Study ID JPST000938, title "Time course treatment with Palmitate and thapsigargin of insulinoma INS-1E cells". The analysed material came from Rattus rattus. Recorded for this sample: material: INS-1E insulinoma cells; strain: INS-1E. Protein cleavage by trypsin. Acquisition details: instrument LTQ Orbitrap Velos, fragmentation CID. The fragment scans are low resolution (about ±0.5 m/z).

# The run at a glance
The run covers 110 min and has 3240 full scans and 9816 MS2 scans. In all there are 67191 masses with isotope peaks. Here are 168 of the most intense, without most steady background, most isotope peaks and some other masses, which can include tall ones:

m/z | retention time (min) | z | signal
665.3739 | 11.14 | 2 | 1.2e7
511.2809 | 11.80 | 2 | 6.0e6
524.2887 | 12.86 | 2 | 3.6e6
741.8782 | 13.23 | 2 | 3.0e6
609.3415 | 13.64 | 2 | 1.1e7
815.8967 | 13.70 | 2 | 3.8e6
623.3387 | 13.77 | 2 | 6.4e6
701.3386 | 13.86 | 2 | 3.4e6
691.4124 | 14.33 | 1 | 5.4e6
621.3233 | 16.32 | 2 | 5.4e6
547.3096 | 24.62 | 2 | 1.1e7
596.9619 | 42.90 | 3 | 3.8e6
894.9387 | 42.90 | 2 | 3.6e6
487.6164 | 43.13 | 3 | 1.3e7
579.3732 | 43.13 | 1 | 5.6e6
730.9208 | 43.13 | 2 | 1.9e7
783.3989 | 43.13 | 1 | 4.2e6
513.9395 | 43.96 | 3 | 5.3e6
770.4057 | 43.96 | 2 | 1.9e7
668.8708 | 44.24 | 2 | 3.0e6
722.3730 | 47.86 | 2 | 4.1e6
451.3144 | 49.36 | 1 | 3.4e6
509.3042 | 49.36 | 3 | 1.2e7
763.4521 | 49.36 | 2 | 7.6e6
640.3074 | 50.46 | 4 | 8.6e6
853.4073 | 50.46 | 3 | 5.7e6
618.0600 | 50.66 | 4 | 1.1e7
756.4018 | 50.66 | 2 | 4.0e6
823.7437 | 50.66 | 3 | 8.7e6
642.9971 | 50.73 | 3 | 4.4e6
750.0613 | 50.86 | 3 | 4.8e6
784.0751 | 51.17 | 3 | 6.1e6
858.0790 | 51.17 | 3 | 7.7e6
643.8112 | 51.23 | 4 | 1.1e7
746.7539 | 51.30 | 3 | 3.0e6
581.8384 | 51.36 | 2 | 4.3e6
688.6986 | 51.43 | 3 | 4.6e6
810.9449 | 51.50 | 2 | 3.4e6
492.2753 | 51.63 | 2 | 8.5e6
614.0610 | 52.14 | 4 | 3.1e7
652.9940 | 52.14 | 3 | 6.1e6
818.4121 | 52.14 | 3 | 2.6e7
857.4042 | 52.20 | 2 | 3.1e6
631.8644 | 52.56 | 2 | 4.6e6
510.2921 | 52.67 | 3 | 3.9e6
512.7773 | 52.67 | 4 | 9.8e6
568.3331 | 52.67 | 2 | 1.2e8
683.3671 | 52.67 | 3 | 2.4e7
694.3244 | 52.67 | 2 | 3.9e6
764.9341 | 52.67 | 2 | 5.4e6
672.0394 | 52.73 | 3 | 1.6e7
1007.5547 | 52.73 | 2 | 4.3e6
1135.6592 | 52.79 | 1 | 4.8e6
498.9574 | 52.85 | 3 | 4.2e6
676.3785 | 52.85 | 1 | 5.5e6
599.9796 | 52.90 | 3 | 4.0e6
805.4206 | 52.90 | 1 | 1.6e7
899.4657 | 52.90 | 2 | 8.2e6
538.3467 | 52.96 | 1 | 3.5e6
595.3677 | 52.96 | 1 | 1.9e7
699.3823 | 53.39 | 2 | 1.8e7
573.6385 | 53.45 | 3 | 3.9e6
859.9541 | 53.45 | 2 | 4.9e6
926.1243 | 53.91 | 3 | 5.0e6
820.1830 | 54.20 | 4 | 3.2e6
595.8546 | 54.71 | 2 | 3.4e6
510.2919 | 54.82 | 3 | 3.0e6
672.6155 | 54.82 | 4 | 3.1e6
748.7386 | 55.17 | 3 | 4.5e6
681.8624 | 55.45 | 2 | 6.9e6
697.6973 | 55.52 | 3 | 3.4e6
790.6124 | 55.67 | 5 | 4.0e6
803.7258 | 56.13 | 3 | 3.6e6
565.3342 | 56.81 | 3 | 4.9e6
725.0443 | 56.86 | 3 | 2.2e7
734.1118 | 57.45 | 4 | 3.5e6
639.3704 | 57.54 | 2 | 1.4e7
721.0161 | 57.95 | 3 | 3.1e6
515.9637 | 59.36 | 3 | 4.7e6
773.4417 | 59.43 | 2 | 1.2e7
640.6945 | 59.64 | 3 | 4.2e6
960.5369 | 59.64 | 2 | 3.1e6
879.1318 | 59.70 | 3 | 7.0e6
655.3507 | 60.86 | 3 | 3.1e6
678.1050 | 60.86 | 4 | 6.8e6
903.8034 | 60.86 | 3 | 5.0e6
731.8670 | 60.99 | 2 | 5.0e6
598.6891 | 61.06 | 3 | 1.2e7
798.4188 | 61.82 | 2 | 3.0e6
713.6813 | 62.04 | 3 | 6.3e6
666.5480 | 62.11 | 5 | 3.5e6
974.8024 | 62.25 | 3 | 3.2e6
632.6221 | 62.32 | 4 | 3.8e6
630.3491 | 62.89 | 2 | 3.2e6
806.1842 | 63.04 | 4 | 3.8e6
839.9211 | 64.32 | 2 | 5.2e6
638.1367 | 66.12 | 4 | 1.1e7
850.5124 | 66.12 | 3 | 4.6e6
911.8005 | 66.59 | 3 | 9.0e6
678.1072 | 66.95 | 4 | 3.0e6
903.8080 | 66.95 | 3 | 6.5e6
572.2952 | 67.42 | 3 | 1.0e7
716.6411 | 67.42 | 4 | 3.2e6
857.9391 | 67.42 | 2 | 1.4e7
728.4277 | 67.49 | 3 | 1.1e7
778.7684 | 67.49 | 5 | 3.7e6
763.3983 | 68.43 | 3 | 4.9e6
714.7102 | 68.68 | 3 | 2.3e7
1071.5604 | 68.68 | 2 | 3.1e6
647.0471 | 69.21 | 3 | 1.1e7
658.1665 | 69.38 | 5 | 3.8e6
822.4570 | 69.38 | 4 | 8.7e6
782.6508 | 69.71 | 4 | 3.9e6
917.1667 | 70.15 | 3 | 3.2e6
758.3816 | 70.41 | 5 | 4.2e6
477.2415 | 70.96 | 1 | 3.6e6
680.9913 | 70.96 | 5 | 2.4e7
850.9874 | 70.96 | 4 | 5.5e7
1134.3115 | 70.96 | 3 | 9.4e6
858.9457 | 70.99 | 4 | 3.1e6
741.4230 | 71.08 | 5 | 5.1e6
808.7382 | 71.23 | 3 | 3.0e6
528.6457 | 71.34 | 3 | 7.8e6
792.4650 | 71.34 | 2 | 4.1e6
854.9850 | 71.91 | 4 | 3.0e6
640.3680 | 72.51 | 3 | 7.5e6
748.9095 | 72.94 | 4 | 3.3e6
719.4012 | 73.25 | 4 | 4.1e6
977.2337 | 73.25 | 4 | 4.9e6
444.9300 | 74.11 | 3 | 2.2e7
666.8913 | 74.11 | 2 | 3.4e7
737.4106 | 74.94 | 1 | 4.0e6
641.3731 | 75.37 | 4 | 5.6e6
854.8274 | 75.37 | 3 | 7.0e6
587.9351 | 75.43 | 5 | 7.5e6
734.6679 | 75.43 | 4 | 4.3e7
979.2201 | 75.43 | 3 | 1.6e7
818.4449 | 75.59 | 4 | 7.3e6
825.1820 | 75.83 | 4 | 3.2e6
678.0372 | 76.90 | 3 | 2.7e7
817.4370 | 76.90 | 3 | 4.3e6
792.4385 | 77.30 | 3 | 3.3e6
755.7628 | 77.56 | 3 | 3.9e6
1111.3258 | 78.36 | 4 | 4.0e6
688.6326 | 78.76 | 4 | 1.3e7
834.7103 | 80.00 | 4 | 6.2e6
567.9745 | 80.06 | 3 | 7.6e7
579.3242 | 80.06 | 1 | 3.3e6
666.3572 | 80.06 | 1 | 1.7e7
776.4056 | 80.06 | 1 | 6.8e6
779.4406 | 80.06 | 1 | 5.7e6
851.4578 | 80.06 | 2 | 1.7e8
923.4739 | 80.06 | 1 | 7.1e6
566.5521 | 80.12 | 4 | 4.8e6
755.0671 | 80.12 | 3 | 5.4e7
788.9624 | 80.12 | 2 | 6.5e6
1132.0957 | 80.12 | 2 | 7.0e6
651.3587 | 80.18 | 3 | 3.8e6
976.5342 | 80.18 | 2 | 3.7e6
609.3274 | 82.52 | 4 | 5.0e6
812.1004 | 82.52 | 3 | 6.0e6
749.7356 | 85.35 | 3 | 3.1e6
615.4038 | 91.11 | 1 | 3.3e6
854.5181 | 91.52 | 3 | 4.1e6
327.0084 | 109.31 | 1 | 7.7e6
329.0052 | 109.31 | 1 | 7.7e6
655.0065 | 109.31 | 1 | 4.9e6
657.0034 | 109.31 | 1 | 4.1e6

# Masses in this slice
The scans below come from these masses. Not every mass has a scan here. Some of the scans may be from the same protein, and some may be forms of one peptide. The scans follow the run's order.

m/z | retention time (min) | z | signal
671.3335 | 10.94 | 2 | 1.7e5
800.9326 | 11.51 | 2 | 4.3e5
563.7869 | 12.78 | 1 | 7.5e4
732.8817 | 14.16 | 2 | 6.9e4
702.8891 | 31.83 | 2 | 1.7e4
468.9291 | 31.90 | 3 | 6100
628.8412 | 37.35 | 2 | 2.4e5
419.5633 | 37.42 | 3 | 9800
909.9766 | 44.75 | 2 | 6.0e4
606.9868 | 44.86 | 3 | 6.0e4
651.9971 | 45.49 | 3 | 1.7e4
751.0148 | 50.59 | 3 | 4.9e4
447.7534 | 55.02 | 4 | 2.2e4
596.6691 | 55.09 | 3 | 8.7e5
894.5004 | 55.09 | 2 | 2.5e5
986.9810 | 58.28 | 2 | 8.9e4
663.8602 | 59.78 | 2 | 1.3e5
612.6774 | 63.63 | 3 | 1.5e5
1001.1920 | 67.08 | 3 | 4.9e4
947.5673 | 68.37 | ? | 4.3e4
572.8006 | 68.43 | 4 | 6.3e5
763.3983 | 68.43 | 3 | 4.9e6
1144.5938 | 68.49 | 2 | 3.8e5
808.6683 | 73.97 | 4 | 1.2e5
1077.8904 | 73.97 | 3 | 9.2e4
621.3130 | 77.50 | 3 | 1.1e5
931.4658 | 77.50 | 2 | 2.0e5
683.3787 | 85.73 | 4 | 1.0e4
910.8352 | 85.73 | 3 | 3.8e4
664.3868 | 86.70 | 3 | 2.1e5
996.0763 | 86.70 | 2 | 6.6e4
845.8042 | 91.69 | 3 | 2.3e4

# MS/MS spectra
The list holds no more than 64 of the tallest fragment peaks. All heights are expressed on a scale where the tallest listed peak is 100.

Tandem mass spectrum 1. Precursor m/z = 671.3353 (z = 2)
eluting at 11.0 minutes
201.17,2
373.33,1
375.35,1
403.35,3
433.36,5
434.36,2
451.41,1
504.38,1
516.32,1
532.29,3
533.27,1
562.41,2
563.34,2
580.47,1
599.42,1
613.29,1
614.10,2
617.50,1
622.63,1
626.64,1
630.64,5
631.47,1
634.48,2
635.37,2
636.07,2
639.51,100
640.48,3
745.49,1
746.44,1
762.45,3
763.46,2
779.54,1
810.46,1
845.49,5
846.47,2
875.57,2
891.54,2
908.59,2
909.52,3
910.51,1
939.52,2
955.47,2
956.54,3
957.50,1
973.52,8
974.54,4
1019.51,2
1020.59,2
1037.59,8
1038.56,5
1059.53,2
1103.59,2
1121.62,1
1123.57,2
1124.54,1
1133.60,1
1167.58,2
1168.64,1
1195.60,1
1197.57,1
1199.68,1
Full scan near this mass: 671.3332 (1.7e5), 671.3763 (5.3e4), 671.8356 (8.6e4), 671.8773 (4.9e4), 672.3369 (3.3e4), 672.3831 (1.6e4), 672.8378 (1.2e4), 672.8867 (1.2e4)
Peaks accounted for: 403.35 is y3 +VER, 532.29 is y4 +E, 762.45 is y6 +TE, 909.52 is y7 +M(+15.99), 433.36 is b1 +(+304.21)-Q, 939.52 is b5, 1038.56 is b6 +V, 891.54 is y7-H2O, 434.36 is b1 isotope, 533.27 is y4 isotope, 910.51 is y7 isotope
Sequences that fit: {"(+304.21)-QM(+15.99)TEEVER": 0.90}
Protein: Mitofusin-2 (Mfn2, Q8R500, Rattus norvegicus)

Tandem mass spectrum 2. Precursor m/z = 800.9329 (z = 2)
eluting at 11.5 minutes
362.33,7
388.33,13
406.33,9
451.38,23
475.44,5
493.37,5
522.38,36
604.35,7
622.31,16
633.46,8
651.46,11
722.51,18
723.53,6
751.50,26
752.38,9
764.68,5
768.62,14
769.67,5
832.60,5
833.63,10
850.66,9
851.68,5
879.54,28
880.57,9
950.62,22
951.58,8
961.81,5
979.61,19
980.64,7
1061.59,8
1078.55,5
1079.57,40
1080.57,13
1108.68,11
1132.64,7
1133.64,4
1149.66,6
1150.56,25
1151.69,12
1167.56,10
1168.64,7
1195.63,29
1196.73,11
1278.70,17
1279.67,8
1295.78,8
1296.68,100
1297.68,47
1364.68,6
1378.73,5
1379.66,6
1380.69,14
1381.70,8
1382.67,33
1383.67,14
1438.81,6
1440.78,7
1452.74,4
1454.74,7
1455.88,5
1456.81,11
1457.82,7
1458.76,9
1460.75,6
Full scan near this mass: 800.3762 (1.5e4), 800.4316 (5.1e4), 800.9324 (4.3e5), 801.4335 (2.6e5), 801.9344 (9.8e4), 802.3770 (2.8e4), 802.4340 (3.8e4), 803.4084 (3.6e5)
Peaks accounted for: 451.38 is y1 +K(+304.21), 522.38 is y2 +A, 651.46 is y3 +E, 722.51 is y4 +A, 850.66 is y5 +Q, 979.61 is y6 +E, 1108.68 is y7 +E, 1195.63 is y8 +S, 406.33 is b1 +(+304.21)-T, 493.37 is b2 +S, 622.31 is b3 +E, 751.50 is b4 +E, 879.54 is b5 +Q, 950.62 is b6 +A, 1079.57 is b7 +E, 1150.56 is b8 +A, 633.46 is y3-H2O, 832.60 is y5-H2O, 475.44 is b2-H2O, 604.35 is b3-H2O, 1061.59 is b7-H2O, 1132.64 is b8-H2O, 752.38 is b4 isotope, 851.68 is y5 isotope, 880.57 is b5 isotope, 951.58 is b6 isotope, 980.64 is y6 isotope, 1080.57 is b7 isotope, 1151.69 is b8 isotope, 1196.73 is y8 isotope
Sequences that fit: {"(+304.21)-TSEEQAEAK(+304.21)": 0.99}
Protein: Geranylgeranyl transferase type-2 subunit alpha (Rabggta, Q08602, Rattus norvegicus)

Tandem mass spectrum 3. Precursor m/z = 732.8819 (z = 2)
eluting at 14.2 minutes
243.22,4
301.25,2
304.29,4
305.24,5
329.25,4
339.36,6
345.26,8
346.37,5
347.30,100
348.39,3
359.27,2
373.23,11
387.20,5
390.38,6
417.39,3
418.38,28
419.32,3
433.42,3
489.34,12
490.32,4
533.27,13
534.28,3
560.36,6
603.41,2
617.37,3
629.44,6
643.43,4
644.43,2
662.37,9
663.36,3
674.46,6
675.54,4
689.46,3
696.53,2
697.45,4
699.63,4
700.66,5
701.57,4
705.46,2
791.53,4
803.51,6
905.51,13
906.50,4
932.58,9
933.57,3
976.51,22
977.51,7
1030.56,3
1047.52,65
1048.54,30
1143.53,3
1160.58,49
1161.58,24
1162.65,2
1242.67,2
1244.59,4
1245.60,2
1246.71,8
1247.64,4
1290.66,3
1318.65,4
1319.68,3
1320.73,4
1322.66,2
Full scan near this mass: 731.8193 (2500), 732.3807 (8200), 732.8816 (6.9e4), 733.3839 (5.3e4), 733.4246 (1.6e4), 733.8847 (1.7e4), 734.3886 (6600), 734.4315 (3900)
Peaks accounted for: 304.29 is y2 +ER, 533.27 is y4 +TQ, 662.37 is y5 +E, 791.53 is y6 +E, 905.51 is y7 +N, 976.51 is y8 +A, 1047.52 is y9 +A, 418.38 is b1 +(+304.21)-I, 489.34 is b2 +A, 560.36 is b3 +A, 674.46 is b4 +N, 803.51 is b5 +E, 932.58 is b6 +E, 1290.66 is b9 +TQE, 1030.56 is y9-NH3, 390.38 is a1, 419.32 is b1 isotope, 490.32 is b2 isotope, 534.28 is y4 isotope, 663.36 is y5 isotope, 906.50 is y7 isotope, 933.57 is b6 isotope, 977.51 is y8 isotope, 1048.54 is y9 isotope
Sequences that fit: {"(+304.21)-IAANEETQER": 0.99}
Protein: Nuclear autoantigenic sperm protein (Nasp, Q66HD3, Rattus norvegicus)

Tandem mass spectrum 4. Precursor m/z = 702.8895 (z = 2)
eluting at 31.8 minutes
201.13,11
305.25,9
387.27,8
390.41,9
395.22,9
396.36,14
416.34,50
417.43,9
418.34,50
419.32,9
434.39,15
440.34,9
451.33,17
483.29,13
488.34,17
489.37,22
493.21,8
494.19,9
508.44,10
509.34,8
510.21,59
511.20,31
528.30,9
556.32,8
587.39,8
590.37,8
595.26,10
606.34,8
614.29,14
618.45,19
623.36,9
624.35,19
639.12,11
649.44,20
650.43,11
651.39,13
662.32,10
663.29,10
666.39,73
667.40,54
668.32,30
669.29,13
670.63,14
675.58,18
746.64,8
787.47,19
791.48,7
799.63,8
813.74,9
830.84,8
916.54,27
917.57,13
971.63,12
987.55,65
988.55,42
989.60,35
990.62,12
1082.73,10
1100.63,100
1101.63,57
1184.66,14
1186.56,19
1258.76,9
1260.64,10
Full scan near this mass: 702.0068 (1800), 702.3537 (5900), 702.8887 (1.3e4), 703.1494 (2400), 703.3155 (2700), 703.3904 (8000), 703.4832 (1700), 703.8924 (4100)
Peaks accounted for: 416.34 is y3 +LQR, 787.47 is y6 +QQD, 916.54 is y7 +E, 987.55 is y8 +A, 418.34 is b1 +(+304.21)-L, 489.37 is b2 +A, 618.45 is b3 +E, 746.64 is b4 +Q, 971.63 is b6-H2O, 390.41 is a1, 590.37 is a3, 417.43 is y3 isotope, 419.32 is b1 isotope, 917.57 is y7 isotope, 988.55 is y8 isotope
Sequences that fit: {"(+304.21)-LAEQQDLQR": 0.95}
Protein: Nesprin-2 (Syne2, A0A8I5ZNW6, Rattus norvegicus)

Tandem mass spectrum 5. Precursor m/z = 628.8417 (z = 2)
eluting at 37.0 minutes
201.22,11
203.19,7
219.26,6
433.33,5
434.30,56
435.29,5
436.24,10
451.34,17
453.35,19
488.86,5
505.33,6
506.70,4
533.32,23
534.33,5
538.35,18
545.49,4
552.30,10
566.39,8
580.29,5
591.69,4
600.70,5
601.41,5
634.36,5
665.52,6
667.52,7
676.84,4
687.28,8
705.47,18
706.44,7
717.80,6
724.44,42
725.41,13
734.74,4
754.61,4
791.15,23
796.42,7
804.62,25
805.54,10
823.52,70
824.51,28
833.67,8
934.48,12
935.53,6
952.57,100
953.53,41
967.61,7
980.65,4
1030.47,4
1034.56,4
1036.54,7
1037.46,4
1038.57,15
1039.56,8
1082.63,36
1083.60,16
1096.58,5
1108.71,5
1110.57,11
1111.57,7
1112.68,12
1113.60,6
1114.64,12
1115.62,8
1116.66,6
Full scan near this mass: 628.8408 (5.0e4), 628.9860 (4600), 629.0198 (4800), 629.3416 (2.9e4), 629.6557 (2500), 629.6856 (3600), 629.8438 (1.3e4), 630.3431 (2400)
Peaks accounted for: 453.35 is y3 +YDR, 552.30 is y4 +V, 724.44 is y6 +TA, 823.52 is y7 +V, 434.30 is b1 +(+304.21)-E, 533.32 is b2 +V, 634.36 is b3 +T, 705.47 is b4 +A, 804.62 is b5 +V, 967.61 is b6 +Y, 1082.63 is b7 +D, 436.24 is y3-NH3, 505.33 is a2, 725.41 is y6 isotope, 805.54 is b5 isotope, 824.51 is y7 isotope, 1083.60 is b7 isotope
Sequences that fit: {"(+304.21)-EVTAVYDR": 0.99}
Protein: Pre-mRNA-processing factor 39 (Prpf39, D4A5S9, Rattus norvegicus)

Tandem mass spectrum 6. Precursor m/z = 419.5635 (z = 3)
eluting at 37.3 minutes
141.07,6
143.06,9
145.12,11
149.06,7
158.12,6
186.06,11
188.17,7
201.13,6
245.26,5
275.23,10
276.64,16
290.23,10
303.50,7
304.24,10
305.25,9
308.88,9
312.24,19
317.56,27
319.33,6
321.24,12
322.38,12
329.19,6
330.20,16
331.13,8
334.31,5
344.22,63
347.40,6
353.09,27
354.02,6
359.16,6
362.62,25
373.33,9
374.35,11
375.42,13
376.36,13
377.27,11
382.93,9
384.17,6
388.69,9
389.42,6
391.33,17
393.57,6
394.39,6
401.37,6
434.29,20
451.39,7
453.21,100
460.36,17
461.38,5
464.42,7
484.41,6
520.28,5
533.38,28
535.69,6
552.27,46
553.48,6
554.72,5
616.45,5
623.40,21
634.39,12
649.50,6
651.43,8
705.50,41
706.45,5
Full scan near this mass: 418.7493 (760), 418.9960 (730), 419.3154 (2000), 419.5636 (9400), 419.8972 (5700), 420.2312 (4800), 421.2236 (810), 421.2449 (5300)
Same neutral mass as scan 5, at another charge and at about the same time. The peaks in common include that scan's b1, b2, b3, b4, y3 and y4.
Peaks accounted for: 290.23 is y2 +DR, 453.21 is y3 +Y, 552.27 is y4 +V, 276.64 is y4^2+, 623.40 is y5 +A, 312.24 is y5^2+, 362.62 is y6^2+ +T, 434.29 is b1 +(+304.21)-E, 533.38 is b2 +V, 634.39 is b3 +T, 705.50 is b4 +A, 484.41 is b6^2+ +VY, 158.12 is y1-NH3, 616.45 is b3-H2O, 344.22 is b4-H2O^2+, 706.45 is b4 isotope
Sequences that fit: {"(+304.21)-EVTAVYDR": 0.99}
Protein: Pre-mRNA-processing factor 39 (Prpf39, D4A5S9, Rattus norvegicus)

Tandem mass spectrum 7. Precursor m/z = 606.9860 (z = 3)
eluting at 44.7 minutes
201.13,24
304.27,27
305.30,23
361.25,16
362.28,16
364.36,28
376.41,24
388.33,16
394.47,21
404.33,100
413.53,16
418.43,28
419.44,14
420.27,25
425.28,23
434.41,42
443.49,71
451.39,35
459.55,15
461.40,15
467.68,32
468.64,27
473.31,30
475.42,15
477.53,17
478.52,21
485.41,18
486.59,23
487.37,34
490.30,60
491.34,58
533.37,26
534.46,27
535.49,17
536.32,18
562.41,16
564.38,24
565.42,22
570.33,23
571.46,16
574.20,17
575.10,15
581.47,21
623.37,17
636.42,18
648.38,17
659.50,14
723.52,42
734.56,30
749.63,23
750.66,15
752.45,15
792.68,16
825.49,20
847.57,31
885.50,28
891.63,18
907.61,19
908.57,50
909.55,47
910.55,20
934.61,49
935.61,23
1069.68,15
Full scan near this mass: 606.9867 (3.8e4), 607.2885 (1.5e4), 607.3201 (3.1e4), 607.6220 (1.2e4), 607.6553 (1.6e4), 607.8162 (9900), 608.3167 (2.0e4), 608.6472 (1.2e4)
Peaks accounted for: 388.33 is y4, 485.41 is y5 +P, 659.50 is y7 +SS, 885.50 is y9 +PE, 443.49 is y9^2+, 404.33 is b1 +(+304.21)-V, 734.56 is b4 +TND, 847.57 is b5 +I, 934.61 is b6 +S, 376.41 is a1, 935.61 is b6 isotope
Sequences that fit: {"(+304.21)-VTNDISPESSPGVGR": 0.98}
Protein: Pericentriolar material 1 (Pcm1, A0A8I5ZUW5, Rattus norvegicus)

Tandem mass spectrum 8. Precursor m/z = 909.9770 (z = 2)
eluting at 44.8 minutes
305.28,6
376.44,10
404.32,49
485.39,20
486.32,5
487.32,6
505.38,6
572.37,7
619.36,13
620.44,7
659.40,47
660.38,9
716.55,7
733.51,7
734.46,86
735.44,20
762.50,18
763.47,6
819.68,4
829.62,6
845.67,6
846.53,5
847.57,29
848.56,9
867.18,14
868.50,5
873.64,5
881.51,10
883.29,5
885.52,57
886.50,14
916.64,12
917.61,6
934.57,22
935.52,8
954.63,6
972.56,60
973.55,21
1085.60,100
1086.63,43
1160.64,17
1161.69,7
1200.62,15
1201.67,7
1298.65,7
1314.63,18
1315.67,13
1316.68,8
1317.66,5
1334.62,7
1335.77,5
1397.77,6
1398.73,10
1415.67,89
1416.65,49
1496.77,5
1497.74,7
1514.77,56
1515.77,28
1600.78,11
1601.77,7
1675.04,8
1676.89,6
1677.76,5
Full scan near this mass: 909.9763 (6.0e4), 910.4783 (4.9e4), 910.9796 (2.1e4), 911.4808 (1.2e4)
The same neutral mass as scan 7, at another charge and at about the same time. The peaks in common include that scan's b1, b4, b5, b6, y5, y7 and y9.
Peaks accounted for: 485.39 is y5, 572.37 is y6 +S, 659.40 is y7 +S, 885.52 is y9 +PE, 972.56 is y10 +S, 1085.60 is y11 +I, 1200.62 is y12 +D, 1314.63 is y13 +N, 1415.67 is y14 +T, 404.32 is b1 +(+304.21)-V, 505.38 is b2 +T, 619.36 is b3 +N, 734.46 is b4 +D, 847.57 is b5 +I, 934.57 is b6 +S, 1160.64 is b8 +PE, 1334.62 is b10 +SS, 868.50 is y9-NH3, 954.63 is y10-H2O, 1397.77 is y14-H2O, 1398.73 is y14-NH3, 487.32 is b2-H2O, 716.55 is b4-H2O, 829.62 is b5-H2O, 916.64 is b6-H2O, 376.44 is a1, 819.68 is a5, 486.32 is y5 isotope, 660.38 is y7 isotope, 735.44 is b4 isotope, 848.56 is b5 isotope, 886.50 is y9 isotope, 935.52 is b6 isotope, 973.55 is y10 isotope, 1086.63 is y11 isotope, 1161.69 is b8 isotope, 1201.67 is y12 isotope, 1315.67 is y13 isotope, 1335.77 is b10 isotope, 1416.65 is y14 isotope
Sequences that fit: {"(+304.21)-VTNDISPESSPGVGR": 0.99}
Protein: Pericentriolar material 1 (Pcm1, A0A8I5ZUW5, Rattus norvegicus)

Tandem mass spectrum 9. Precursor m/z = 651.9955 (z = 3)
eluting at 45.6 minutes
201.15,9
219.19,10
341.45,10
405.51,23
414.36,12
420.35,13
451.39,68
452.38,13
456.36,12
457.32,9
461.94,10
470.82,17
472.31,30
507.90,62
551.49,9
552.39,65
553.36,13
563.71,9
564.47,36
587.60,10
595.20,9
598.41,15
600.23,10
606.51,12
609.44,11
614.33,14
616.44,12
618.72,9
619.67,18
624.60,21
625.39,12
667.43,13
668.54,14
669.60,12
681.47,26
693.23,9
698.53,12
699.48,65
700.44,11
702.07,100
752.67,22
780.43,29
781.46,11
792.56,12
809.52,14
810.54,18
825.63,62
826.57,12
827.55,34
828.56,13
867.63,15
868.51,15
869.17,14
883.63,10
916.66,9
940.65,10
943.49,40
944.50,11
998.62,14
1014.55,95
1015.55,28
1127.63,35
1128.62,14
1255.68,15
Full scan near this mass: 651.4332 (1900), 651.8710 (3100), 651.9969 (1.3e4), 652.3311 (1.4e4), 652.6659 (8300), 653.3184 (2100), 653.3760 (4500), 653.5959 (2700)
Peaks accounted for: 451.39 is y1 +K(+304.21), 552.39 is y2 +T, 699.48 is y3 +M(+15.99), 827.55 is y4 +Q, 414.36 is y4^2+, 940.65 is y5 +L, 470.82 is y5^2+, 420.35 is b1 +(+304.21)-D, 780.43 is b4 +C(+57.02)EA, 943.49 is b5 +Y, 472.31 is b5^2+, 1014.55 is b6 +A, 507.90 is b6^2+, 1127.63 is b7 +L, 564.47 is b7^2+, 1255.68 is b8 +Q, 702.07 is b9^2+ +M(+15.99), 752.67 is b10^2+ +T, 809.52 is y4-H2O, 810.54 is y4-NH3, 461.94 is y5-H2O^2+, 681.47 is y3-H2O or a3, 452.38 is y1 isotope, 553.36 is y2 isotope, 700.44 is y3 isotope, 781.46 is b4 isotope, 828.56 is y4 isotope, 944.50 is b5 isotope, 1015.55 is b6 isotope, 1128.62 is b7 isotope
Sequences that fit: {"(+304.21)-DC(+57.02)EAYALQM(+15.99)TK(+304.21)": 0.90}
Protein: Exosome RNA helicase MTR4 (Mtrex, A0A8I5ZXU0, Rattus norvegicus)

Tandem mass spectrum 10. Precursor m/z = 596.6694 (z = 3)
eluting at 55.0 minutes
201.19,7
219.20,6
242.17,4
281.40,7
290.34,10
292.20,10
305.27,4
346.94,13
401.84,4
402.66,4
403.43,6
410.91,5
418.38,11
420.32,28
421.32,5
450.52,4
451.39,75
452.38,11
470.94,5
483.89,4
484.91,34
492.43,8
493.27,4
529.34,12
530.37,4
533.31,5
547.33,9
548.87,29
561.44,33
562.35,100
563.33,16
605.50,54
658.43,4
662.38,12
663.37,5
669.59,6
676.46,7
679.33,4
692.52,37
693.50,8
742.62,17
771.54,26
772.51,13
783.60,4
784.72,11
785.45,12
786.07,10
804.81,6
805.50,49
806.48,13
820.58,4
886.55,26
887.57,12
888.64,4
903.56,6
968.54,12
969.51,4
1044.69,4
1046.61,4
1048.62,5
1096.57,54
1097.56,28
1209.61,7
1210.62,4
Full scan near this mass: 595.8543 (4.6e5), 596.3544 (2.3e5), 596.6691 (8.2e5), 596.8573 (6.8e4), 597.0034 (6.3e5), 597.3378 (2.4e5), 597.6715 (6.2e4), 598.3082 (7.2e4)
Peaks accounted for: 451.39 is y1 +K(+304.21), 290.34 is y2^2+ +Q, 692.52 is y3 +I, 346.94 is y3^2+, 820.58 is y4 +Q, 410.91 is y4^2+, 492.43 is y5^2+ +Y, 418.38 is b1 +(+304.21)-L, 547.33 is b2 +E, 676.46 is b3 +E, 805.50 is b4 +E, 403.43 is b4^2+, 968.54 is b5 +Y, 484.91 is b5^2+, 1096.57 is b6 +Q, 548.87 is b6^2+, 1209.61 is b7 +I, 605.50 is b7^2+, 669.59 is b8^2+ +Q, 561.44 is y2-H2O, 562.35 is y2-NH3, 529.34 is b2-H2O, 658.43 is b3-H2O, 452.38 is y1 isotope, 530.37 is b2-H2O isotope, 563.33 is y2-NH3 isotope, 693.50 is y3 isotope, 806.48 is b4 isotope, 969.51 is b5 isotope, 1097.56 is b6 isotope, 1210.62 is b7 isotope
Sequences that fit: {"(+304.21)-LEEEYQIQK(+304.21)": 0.99}
Protein: ATP synthase mitochondrial F1 complex assembly factor 2 (Atpaf2, A0ABK0LH14, Rattus norvegicus)

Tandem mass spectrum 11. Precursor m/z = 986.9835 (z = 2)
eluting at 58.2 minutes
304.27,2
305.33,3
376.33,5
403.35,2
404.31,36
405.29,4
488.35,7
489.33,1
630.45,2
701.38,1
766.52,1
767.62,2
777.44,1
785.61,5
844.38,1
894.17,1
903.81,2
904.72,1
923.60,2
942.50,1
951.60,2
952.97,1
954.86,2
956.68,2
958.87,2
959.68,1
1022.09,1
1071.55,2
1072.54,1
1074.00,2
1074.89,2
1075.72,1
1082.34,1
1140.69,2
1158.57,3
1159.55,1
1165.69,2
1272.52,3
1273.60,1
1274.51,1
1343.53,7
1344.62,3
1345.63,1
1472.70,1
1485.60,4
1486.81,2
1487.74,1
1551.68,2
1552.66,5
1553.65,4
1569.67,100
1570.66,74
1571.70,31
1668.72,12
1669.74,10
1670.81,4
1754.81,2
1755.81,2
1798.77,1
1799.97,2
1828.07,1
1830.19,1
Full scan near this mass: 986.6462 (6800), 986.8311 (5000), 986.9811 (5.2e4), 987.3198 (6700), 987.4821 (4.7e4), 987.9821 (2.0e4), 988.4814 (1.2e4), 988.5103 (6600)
Peaks accounted for: 304.27 is y2 +ER
Sequences that fit: {"(+304.21)-DLDSRQHPEEASER": 0.50}
Protein: Tight junction protein ZO-1 (Tjp1, A0A0G2K2P5, Rattus norvegicus), if the peptide is right

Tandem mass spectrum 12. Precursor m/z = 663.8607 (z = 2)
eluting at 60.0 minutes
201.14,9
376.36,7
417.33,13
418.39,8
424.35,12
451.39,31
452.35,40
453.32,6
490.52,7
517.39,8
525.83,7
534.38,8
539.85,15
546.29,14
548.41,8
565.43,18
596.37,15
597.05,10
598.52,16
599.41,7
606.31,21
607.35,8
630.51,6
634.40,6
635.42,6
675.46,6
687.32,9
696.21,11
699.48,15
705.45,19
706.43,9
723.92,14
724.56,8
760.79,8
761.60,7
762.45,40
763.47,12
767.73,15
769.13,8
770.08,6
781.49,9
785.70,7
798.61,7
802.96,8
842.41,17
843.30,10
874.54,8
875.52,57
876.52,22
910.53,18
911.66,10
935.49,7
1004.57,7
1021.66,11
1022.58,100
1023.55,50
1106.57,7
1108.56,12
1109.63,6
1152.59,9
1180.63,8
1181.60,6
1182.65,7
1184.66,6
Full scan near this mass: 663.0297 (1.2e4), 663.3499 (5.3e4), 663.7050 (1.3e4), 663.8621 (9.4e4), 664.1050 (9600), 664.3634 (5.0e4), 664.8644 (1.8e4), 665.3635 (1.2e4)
Peaks accounted for: 417.33 is y3 +IER, 546.29 is y4 +E, 675.46 is y5 +E, 762.45 is y6 +S, 875.52 is y7 +I, 452.35 is b1 +(+304.21)-F, 565.43 is b2 +I, 781.49 is b4 +SE, 910.53 is b5 +E, 1152.59 is b7 +IE, 548.41 is b2-NH3, 634.40 is b3-H2O, 635.42 is b3-NH3, 424.35 is a1, 453.32 is b1 isotope, 876.52 is y7 isotope, 911.66 is b5 isotope
Sequences that fit: {"(+304.21)-FISEEIER": 0.99}
Protein: Nesprin-2 (Syne2, A0A8I5ZNW6, Rattus norvegicus)

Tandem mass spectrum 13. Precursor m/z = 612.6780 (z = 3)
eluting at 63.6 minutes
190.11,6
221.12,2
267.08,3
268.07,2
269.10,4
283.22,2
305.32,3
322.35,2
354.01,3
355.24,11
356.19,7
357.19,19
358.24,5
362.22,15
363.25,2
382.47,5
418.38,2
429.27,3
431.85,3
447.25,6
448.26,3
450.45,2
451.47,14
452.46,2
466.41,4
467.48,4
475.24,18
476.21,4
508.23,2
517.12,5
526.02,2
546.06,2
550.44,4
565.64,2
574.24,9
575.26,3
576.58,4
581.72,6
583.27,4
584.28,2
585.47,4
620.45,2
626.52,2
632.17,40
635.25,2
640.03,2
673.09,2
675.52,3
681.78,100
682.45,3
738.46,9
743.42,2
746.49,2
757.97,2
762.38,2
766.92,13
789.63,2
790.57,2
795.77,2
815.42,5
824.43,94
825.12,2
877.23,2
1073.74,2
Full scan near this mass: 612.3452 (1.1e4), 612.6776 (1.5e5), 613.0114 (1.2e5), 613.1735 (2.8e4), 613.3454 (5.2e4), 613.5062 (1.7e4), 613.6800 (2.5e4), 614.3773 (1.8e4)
Peaks accounted for: 517.12 is y7^2+, 632.17 is y9^2+ +TE, 681.78 is y10^2+ +V, 738.46 is y11^2+ +I, 766.92 is y12^2+ +G, 824.43 is y13^2+ +D, 190.11 is b1 +(+42.01)-M(+15.99), 305.32 is b2 +D, 362.22 is b3 +G, 475.24 is b4 +I, 574.24 is b5 +V, 675.52 is b6 +T, 746.49 is y4-NH3, 363.25 is b3 isotope, 476.21 is b4 isotope, 575.26 is b5 isotope
Sequences that fit: {"(+42.01)-M(+15.99)DGIVTEVAVGVK(+304.21)R": 0.99}
Protein: Polypyrimidine tract-binding protein 2 (Ptbp2, Q66H20, Rattus norvegicus)

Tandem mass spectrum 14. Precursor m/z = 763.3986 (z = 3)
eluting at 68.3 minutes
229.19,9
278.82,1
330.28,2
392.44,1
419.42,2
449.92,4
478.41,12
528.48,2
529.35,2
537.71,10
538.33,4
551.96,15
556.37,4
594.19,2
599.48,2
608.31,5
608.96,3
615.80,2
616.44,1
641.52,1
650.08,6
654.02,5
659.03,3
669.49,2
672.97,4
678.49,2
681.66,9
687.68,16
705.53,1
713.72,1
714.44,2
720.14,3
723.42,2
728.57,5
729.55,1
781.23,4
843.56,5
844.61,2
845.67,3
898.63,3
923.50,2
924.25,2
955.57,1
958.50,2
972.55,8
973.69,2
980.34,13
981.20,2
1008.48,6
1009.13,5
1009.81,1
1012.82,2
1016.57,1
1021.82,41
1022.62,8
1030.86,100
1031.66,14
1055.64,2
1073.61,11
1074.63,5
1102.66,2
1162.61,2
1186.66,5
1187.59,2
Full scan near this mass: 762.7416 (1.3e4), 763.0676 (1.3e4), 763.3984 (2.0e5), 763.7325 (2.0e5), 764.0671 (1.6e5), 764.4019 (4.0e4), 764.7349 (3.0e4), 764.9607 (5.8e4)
Peaks accounted for: 229.19 is y2 +PL, 599.48 is y5 +RLT, 728.57 is y6 +E, 843.56 is y7 +D, 972.55 is y8 +E, 1073.61 is y9 +T, 537.71 is y9^2+, 1186.66 is y10 +L, 556.37 is b3 +(+304.21)-GGH, 669.49 is b4 +I, 898.63 is b6 +ND, 449.92 is b6^2+, 478.41 is b7^2+ +G, 1102.66 is b8 +F, 551.96 is b8^2+, 608.31 is b9^2+ +L, 781.23 is b12^2+ +TED, 845.67 is b13^2+ +E, 923.50 is b14^2+ +R, 980.34 is b15^2+ +L, 1030.86 is b16^2+ +T, 538.33 is b3-H2O, 650.08 is b10-H2O^2+, 1021.82 is b16-H2O^2+, 687.68 is b16^3+ or y12-NH3^2+, 729.55 is y6 isotope, 844.61 is y7 isotope, 973.69 is y8 isotope, 1187.59 is y10 isotope
Sequences that fit: {"(+304.21)-GGHINDGFLTEDERLTPL": 0.99}
Protein: Collectrin (Cltrn, Q9ESG3, Rattus norvegicus)

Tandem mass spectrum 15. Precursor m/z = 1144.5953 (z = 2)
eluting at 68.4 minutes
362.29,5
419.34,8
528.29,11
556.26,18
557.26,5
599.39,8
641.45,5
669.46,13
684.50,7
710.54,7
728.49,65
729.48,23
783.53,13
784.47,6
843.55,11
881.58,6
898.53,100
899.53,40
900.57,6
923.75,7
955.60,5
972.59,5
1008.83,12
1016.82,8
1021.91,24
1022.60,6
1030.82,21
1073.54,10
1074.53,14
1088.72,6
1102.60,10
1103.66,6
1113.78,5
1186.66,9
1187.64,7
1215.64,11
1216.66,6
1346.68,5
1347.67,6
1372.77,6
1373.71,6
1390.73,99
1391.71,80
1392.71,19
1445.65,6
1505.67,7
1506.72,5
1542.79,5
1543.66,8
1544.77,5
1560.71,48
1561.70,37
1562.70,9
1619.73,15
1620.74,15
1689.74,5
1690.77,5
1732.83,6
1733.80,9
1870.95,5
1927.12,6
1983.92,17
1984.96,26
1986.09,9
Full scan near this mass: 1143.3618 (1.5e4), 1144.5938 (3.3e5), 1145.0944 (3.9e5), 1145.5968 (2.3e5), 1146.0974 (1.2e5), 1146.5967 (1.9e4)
The same neutral mass as scan 14, in a different charge state and at about the same time. Recurring here: scan 14's b8, b16^2+, y5, y6, y7, y8, y9 and y10.
Peaks accounted for: 599.39 is y5, 728.49 is y6 +E, 843.55 is y7 +D, 972.59 is y8 +E, 1073.54 is y9 +T, 1186.66 is y10 +L, 1390.73 is y12 +GF, 1505.67 is y13 +D, 1619.73 is y14 +N, 1732.83 is y15 +I, 1927.12 is y17 +GH, 362.29 is b1 +(+304.21)-G, 419.34 is b2 +G, 556.26 is b3 +H, 669.46 is b4 +I, 783.53 is b5 +N, 898.53 is b6 +D, 1102.60 is b8 +GF, 1215.64 is b9 +L, 1445.65 is b11 +TE, 1560.71 is b12 +D, 1689.74 is b13 +E, 1030.82 is b16^2+ +RLT, 710.54 is y6-H2O, 1372.77 is y12-H2O, 881.58 is b6-NH3, 1542.79 is b12-H2O, 1543.66 is b12-NH3, 641.45 is a4, 1074.53 is a8, 528.29 is a3 or y9-H2O^2+, 557.26 is b3 isotope, 729.48 is y6 isotope, 784.47 is b5 isotope, 899.53 is b6 isotope, 1103.66 is b8 isotope, 1216.66 is b9 isotope, 1391.71 is y12 isotope, 1506.72 is y13 isotope, 1544.77 is b12-NH3 isotope, 1561.70 is b12 isotope, 1620.74 is y14 isotope, 1690.77 is b13 isotope
Sequences that fit: {"(+304.21)-GGHINDGFLTEDERLTPL": 0.99}
Protein: Collectrin (Cltrn, Q9ESG3, Rattus norvegicus)

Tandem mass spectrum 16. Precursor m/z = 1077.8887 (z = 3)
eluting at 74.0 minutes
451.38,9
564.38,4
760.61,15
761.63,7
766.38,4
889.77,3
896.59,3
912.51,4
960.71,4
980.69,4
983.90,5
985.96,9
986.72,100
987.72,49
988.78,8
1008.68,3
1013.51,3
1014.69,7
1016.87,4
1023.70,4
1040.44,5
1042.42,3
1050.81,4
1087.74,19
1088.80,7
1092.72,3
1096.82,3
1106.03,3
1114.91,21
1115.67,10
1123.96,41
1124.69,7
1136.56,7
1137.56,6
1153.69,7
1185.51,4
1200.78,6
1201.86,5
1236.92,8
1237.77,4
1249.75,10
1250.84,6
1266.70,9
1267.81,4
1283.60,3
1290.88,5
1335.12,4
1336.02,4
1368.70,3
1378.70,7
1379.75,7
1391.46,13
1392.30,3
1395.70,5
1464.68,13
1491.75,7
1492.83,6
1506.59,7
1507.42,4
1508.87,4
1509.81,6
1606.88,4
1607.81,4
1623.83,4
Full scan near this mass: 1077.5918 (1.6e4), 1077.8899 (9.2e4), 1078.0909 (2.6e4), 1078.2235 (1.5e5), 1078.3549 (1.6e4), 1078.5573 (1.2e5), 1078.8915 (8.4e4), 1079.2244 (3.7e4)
Peaks accounted for: 451.38 is y1 +K(+304.21), 564.38 is y2 +L, 760.61 is y4 +PV, 889.77 is y5 +E, 986.72 is y6 +P, 1087.74 is y7 +T, 1200.78 is y8 +L, 1096.82 is y16^2+, 912.51 is b7, 1153.69 is b9 +QI, 1266.70 is b10 +L, 1395.70 is b11 +E, 1508.87 is b12 +I, 1623.83 is b13 +D, 1123.96 is b18^2+, 1391.46 is b23^2+, 766.38 is b6-NH3, 1136.56 is b9-NH3, 1249.75 is b10-NH3, 1378.70 is b11-NH3, 1606.88 is b13-NH3, 1114.91 is b18-H2O^2+ or b18-NH3^2+, 761.63 is y4 isotope, 987.72 is y6 isotope, 1088.80 is y7 isotope, 1137.56 is b9-NH3 isotope, 1201.86 is y8 isotope, 1250.84 is b10-NH3 isotope, 1267.81 is b10 isotope, 1379.75 is b11-NH3 isotope, 1607.81 is b13-NH3 isotope
Sequences that fit: {"QHFIQEEQILEIDC(+57.02)TM(+15.99)LTPEPVLK(+304.21)": 0.99}
Protein: Glycine--tRNA ligase (Gars1, Q5I0G4, Rattus norvegicus)

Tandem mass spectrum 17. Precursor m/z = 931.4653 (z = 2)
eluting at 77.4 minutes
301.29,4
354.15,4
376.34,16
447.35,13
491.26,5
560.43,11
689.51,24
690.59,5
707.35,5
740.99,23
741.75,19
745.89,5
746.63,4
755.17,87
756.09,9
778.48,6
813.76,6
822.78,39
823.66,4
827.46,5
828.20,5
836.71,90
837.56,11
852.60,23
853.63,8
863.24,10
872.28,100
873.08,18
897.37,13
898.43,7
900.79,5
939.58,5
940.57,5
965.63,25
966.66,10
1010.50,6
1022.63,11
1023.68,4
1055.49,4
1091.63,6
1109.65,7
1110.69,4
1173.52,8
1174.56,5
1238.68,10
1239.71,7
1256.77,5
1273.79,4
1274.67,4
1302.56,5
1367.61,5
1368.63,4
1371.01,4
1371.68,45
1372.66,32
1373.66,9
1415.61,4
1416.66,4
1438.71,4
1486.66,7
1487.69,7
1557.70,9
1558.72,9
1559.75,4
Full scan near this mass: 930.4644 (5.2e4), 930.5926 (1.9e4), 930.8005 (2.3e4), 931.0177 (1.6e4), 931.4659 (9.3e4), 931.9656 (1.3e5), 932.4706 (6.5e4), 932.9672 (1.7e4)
Peaks accounted for: 354.15 is y3 +YAT, 491.26 is y4 +H, 897.37 is y8, 1010.50 is y9 +L, 1173.52 is y10 +Y, 1302.56 is y11 +E, 1415.61 is y12 +L, 1486.66 is y13 +A, 376.34 is b1 +(+304.21)-A, 447.35 is b2 +A, 560.43 is b3 +L, 689.51 is b4 +E, 852.60 is b5 +Y, 965.63 is b6 +L, 1022.63 is b7 +G, 1109.65 is b8 +S, 1256.77 is b9 +F, 1371.68 is b10 +D, 755.17 is b11^2+ +H, 836.71 is b12^2+ +Y, 872.28 is b13^2+ +A, 1091.63 is b8-H2O, 1238.68 is b9-H2O, 863.24 is b13-H2O^2+, 690.59 is b4 isotope, 853.63 is b5 isotope, 898.43 is y8 isotope, 966.66 is b6 isotope, 1023.68 is b7 isotope, 1110.69 is b8 isotope, 1174.56 is y10 isotope, 1372.66 is b10 isotope, 1416.66 is y12 isotope, 1487.69 is y13 isotope
Sequences that fit: {"(+304.21)-AALEYLGSFDHYAT": 0.99}
Protein: Receptor-type tyrosine-protein phosphatase F (Ptprf, Q64604, Rattus norvegicus) (or a close relative)

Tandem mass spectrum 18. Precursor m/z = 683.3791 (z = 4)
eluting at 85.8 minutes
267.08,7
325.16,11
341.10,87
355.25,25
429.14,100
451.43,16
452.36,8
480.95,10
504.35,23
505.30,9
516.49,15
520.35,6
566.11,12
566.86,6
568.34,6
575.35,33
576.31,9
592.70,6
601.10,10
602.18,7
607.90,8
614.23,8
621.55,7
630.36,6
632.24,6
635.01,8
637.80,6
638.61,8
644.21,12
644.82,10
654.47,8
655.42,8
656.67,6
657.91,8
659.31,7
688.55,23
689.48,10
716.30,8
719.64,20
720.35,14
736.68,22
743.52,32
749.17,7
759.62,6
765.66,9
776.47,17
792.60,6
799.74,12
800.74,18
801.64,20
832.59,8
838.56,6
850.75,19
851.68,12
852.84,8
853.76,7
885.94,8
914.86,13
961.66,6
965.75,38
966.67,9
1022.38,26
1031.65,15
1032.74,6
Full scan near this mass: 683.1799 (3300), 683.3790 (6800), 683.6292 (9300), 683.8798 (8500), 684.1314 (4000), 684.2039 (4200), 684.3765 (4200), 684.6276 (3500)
Peaks accounted for: 504.35 is y4, 575.35 is y5 +A, 688.55 is y6 +L, 801.64 is y7 +I, 607.90 is y10^2+ +QRE, 736.68 is y13^2+ +GEA, 850.75 is y15^2+ +VE, 885.94 is y16^2+ +A, 914.86 is y17^2+ +G, 832.59 is b5, 480.95 is b7^2+ +AG, 1031.65 is b8 +A, 516.49 is b8^2+, 965.75 is b16^2+, 1022.38 is b17^2+ +I, 505.30 is y4 isotope, 576.31 is y5 isotope, 689.48 is y6 isotope, 1032.74 is b8 isotope
Sequences that fit: {"(+304.21)-ILTAEAGAVEGEAQREILAVETR": 0.99}
Protein: Tectonic-2 (Tctn2, Q3B7D3, Rattus norvegicus)

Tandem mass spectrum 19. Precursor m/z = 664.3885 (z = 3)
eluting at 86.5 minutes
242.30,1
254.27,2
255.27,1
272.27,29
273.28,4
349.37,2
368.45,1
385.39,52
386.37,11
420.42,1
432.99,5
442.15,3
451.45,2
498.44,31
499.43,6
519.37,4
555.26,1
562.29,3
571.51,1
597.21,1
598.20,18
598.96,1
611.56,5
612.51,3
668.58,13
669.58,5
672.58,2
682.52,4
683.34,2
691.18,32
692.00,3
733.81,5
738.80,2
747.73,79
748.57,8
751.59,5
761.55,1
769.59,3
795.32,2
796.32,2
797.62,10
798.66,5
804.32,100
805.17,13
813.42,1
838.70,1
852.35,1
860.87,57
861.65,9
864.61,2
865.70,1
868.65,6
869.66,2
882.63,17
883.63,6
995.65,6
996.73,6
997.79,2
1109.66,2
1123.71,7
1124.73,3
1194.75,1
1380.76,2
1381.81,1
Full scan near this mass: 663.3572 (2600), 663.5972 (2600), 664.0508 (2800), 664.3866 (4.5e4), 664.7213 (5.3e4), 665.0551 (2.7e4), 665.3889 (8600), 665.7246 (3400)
Peaks accounted for: 272.27 is y2 +PR, 385.39 is y3 +L, 498.44 is y4 +L, 611.56 is y5 +I, 668.58 is y6 +G, 797.62 is y7 +E, 868.65 is y8 +A, 996.73 is y9 +Q, 519.37 is b2 +(+304.21)-DV, 682.52 is b3 +Y, 769.59 is b4 +S, 882.63 is b5 +I, 995.65 is b6 +L, 1123.71 is b7 +Q, 1194.75 is b8 +A, 598.20 is b8^2+, 691.18 is b10^2+ +EG, 747.73 is b11^2+ +I, 804.32 is b12^2+ +L, 860.87 is b13^2+ +L, 751.59 is b4-H2O, 864.61 is b5-H2O, 386.37 is y3 isotope, 499.43 is y4 isotope, 669.58 is y6 isotope, 683.34 is b3 isotope, 798.66 is y7 isotope, 865.70 is b5-H2O isotope, 869.66 is y8 isotope, 883.63 is b5 isotope, 997.79 is y9 isotope, 1124.73 is b7 isotope
Sequences that fit: {"(+304.21)-DVYSILQAEGILLPR": 0.99}
Protein: Inositol hexakisphosphate and diphosphoinositol-pentakisphosphate kinase (Ppip5k2, A0ABK0LQY2, Rattus norvegicus)

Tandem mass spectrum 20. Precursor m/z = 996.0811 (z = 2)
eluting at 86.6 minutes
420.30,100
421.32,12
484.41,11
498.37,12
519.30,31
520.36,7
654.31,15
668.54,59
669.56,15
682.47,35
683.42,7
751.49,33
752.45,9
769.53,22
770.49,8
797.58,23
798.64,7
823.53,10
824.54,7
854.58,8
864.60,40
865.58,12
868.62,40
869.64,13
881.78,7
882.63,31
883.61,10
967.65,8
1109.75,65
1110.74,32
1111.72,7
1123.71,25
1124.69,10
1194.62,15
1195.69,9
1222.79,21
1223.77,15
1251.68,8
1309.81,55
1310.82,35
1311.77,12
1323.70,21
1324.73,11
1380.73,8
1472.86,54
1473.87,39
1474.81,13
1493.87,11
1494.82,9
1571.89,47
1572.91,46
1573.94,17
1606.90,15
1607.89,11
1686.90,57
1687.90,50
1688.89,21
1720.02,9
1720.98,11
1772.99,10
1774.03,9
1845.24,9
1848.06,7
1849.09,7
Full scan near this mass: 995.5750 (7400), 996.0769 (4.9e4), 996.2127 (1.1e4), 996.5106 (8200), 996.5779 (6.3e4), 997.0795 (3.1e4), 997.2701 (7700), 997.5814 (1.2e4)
Same neutral mass as scan 19, in a different charge state and at about the same time. The peaks in common include that scan's b4, b5, b7, b8, y4, y6, y7 and y8.
Peaks accounted for: 498.37 is y4, 668.54 is y6 +GI, 797.58 is y7 +E, 868.62 is y8 +A, 1109.75 is y10 +LQ, 1222.79 is y11 +I, 1309.81 is y12 +S, 1472.86 is y13 +Y, 1571.89 is y14 +V, 420.30 is b1 +(+304.21)-D, 519.30 is b2 +V, 682.47 is b3 +Y, 769.53 is b4 +S, 882.63 is b5 +I, 1123.71 is b7 +LQ, 1194.62 is b8 +A, 1323.70 is b9 +E, 1380.73 is b10 +G, 1493.87 is b11 +I, 1606.90 is b12 +L, 1720.02 is b13 +L, 751.49 is b4-H2O, 864.60 is b5-H2O, 654.31 is a3, 854.58 is a5, 967.65 is a6, 421.32 is b1 isotope, 520.36 is b2 isotope, 669.56 is y6 isotope, 683.42 is b3 isotope, 752.45 is b4-H2O isotope, 770.49 is b4 isotope, 798.64 is y7 isotope, 865.58 is b5-H2O isotope, 869.64 is y8 isotope, 883.61 is b5 isotope, 1110.74 is y10 isotope, 1124.69 is b7 isotope, 1195.69 is b8 isotope, 1223.77 is y11 isotope, 1310.82 is y12 isotope, 1324.73 is b9 isotope, 1473.87 is y13 isotope, 1494.82 is b11 isotope, 1572.91 is y14 isotope, 1607.89 is b12 isotope, 1720.98 is b13 isotope
Sequences that fit: {"(+304.21)-DVYSILQAEGILLPR": 0.90}
Protein: Inositol hexakisphosphate and diphosphoinositol-pentakisphosphate kinase (Ppip5k2, A0ABK0LQY2, Rattus norvegicus)

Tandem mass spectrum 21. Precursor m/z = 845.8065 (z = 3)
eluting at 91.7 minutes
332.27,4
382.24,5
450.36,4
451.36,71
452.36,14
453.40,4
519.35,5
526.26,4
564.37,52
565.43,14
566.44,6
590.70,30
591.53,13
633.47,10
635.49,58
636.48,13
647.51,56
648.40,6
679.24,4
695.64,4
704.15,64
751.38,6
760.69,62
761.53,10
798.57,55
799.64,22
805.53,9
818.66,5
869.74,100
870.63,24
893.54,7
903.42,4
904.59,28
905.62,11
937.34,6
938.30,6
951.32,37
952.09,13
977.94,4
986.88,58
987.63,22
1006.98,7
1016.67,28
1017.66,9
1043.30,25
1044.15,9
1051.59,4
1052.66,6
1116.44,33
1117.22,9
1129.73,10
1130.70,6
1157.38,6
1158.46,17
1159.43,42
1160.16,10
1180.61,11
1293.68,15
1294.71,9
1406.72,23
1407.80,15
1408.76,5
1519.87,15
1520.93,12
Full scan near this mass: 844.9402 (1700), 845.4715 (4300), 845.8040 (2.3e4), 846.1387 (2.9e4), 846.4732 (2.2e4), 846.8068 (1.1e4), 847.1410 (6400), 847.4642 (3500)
Peaks accounted for: 451.36 is y1 +K(+304.21), 564.37 is y2 +L, 635.49 is y3 +A, 798.57 is y4 +Y, 1016.67 is y6 +M(+15.99)A, 1129.73 is y7 +I, 519.35 is b2 +(+304.21)-DV, 633.47 is b3 +N, 805.53 is b5 +TA, 904.59 is b6 +V, 1051.59 is b7 +M(+15.99), 1180.61 is b8 +E, 590.70 is b8^2+, 1293.68 is b9 +L, 647.51 is b9^2+, 1406.72 is b10 +L, 704.15 is b10^2+, 1519.87 is b11 +I, 760.69 is b11^2+, 869.74 is b13^2+ +M(+15.99)A, 951.32 is b14^2+ +Y, 986.88 is b15^2+ +A, 1043.30 is b16^2+ +L, 751.38 is b11-H2O^2+, 452.36 is y1 isotope, 565.43 is y2 isotope, 636.48 is y3 isotope, 799.64 is y4 isotope, 905.62 is b6 isotope, 1017.66 is y6 isotope, 1130.70 is y7 isotope, 1294.71 is b9 isotope, 1407.80 is b10 isotope, 1520.93 is b11 isotope
Sequences that fit: {"(+304.21)-DVNTAVM(+15.99)ELLIM(+15.99)AYALK(+304.21)": 0.99}
Protein: Phosphoribosyl pyrophosphate synthase-associated protein 1 (Prpsap1, Q63468, Rattus norvegicus)

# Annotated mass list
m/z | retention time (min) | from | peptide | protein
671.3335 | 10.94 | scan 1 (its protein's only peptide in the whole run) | (+304.21)-QM(+15.99)TEEVER | Mfn2 (rests on one peptide)
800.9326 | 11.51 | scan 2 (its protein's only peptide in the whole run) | (+304.21)-TSEEQAEAK(+304.21) | Rabggta (rests on one peptide)
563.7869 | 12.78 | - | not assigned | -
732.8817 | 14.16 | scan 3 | (+304.21)-IAANEETQER | Nasp
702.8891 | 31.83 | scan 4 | (+304.21)-LAEQQDLQR | Syne2
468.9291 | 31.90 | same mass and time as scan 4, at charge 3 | (+304.21)-LAEQQDLQR | Syne2
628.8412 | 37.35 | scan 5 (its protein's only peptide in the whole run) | (+304.21)-EVTAVYDR | Prpf39 (rests on one peptide)
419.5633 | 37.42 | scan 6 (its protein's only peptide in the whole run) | (+304.21)-EVTAVYDR | Prpf39 (rests on one peptide)
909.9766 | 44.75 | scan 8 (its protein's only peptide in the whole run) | (+304.21)-VTNDISPESSPGVGR | Pcm1 (rests on one peptide)
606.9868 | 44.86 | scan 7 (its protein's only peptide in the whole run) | (+304.21)-VTNDISPESSPGVGR | Pcm1 (rests on one peptide)
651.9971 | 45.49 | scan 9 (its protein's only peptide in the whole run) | (+304.21)-DC(+57.02)EAYALQM(+15.99)TK(+304.21) | Mtrex (rests on one peptide)
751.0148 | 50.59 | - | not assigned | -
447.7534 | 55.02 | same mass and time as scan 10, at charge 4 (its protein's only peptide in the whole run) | (+304.21)-LEEEYQIQK(+304.21) | Atpaf2 (rests on one peptide)
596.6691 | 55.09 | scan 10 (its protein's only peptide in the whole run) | (+304.21)-LEEEYQIQK(+304.21) | Atpaf2 (rests on one peptide)
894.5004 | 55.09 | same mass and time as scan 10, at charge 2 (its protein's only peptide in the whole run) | (+304.21)-LEEEYQIQK(+304.21) | Atpaf2 (rests on one peptide)
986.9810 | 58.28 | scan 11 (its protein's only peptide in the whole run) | (+304.21)-DLDSRQHPEEASER (uncertain) | Tjp1, if the peptide is right (rests on one peptide)
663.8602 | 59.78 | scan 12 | (+304.21)-FISEEIER | Syne2
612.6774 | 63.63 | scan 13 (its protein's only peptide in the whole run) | (+42.01)-M(+15.99)DGIVTEVAVGVK(+304.21)R | Ptbp2 (rests on one peptide)
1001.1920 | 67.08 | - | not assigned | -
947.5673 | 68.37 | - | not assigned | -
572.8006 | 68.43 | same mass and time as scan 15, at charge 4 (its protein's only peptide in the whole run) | (+304.21)-GGHINDGFLTEDERLTPL | Cltrn (rests on one peptide)
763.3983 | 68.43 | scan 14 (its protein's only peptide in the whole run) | (+304.21)-GGHINDGFLTEDERLTPL | Cltrn (rests on one peptide)
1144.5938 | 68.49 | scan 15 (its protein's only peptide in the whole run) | (+304.21)-GGHINDGFLTEDERLTPL | Cltrn (rests on one peptide)
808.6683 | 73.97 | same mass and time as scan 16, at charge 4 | QHFIQEEQILEIDC(+57.02)TM(+15.99)LTPEPVLK(+304.21) | Gars1
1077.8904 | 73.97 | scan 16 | QHFIQEEQILEIDC(+57.02)TM(+15.99)LTPEPVLK(+304.21) | Gars1
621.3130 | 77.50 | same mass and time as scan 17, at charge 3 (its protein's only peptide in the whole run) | (+304.21)-AALEYLGSFDHYAT | Ptprf (or a close relative) (rests on one peptide)
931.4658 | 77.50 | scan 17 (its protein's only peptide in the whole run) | (+304.21)-AALEYLGSFDHYAT | Ptprf (or a close relative) (rests on one peptide)
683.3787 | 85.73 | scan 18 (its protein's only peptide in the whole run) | (+304.21)-ILTAEAGAVEGEAQREILAVETR | Tctn2 (rests on one peptide)
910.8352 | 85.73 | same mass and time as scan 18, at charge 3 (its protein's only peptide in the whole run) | (+304.21)-ILTAEAGAVEGEAQREILAVETR | Tctn2 (rests on one peptide)
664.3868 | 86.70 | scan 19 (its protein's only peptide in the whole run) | (+304.21)-DVYSILQAEGILLPR | Ppip5k2 (rests on one peptide)
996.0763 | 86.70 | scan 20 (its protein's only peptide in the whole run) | (+304.21)-DVYSILQAEGILLPR | Ppip5k2 (rests on one peptide)
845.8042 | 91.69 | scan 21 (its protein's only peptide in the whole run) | (+304.21)-DVNTAVM(+15.99)ELLIM(+15.99)AYALK(+304.21) | Prpsap1 (rests on one peptide)

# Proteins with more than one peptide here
- Scans 4 and 12: 2 peptides of Nesprin-2 (Syne2, A0A8I5ZNW6, Rattus norvegicus). These scans cover residues 3477-3484 and 6061-6069 of its 6900 residues.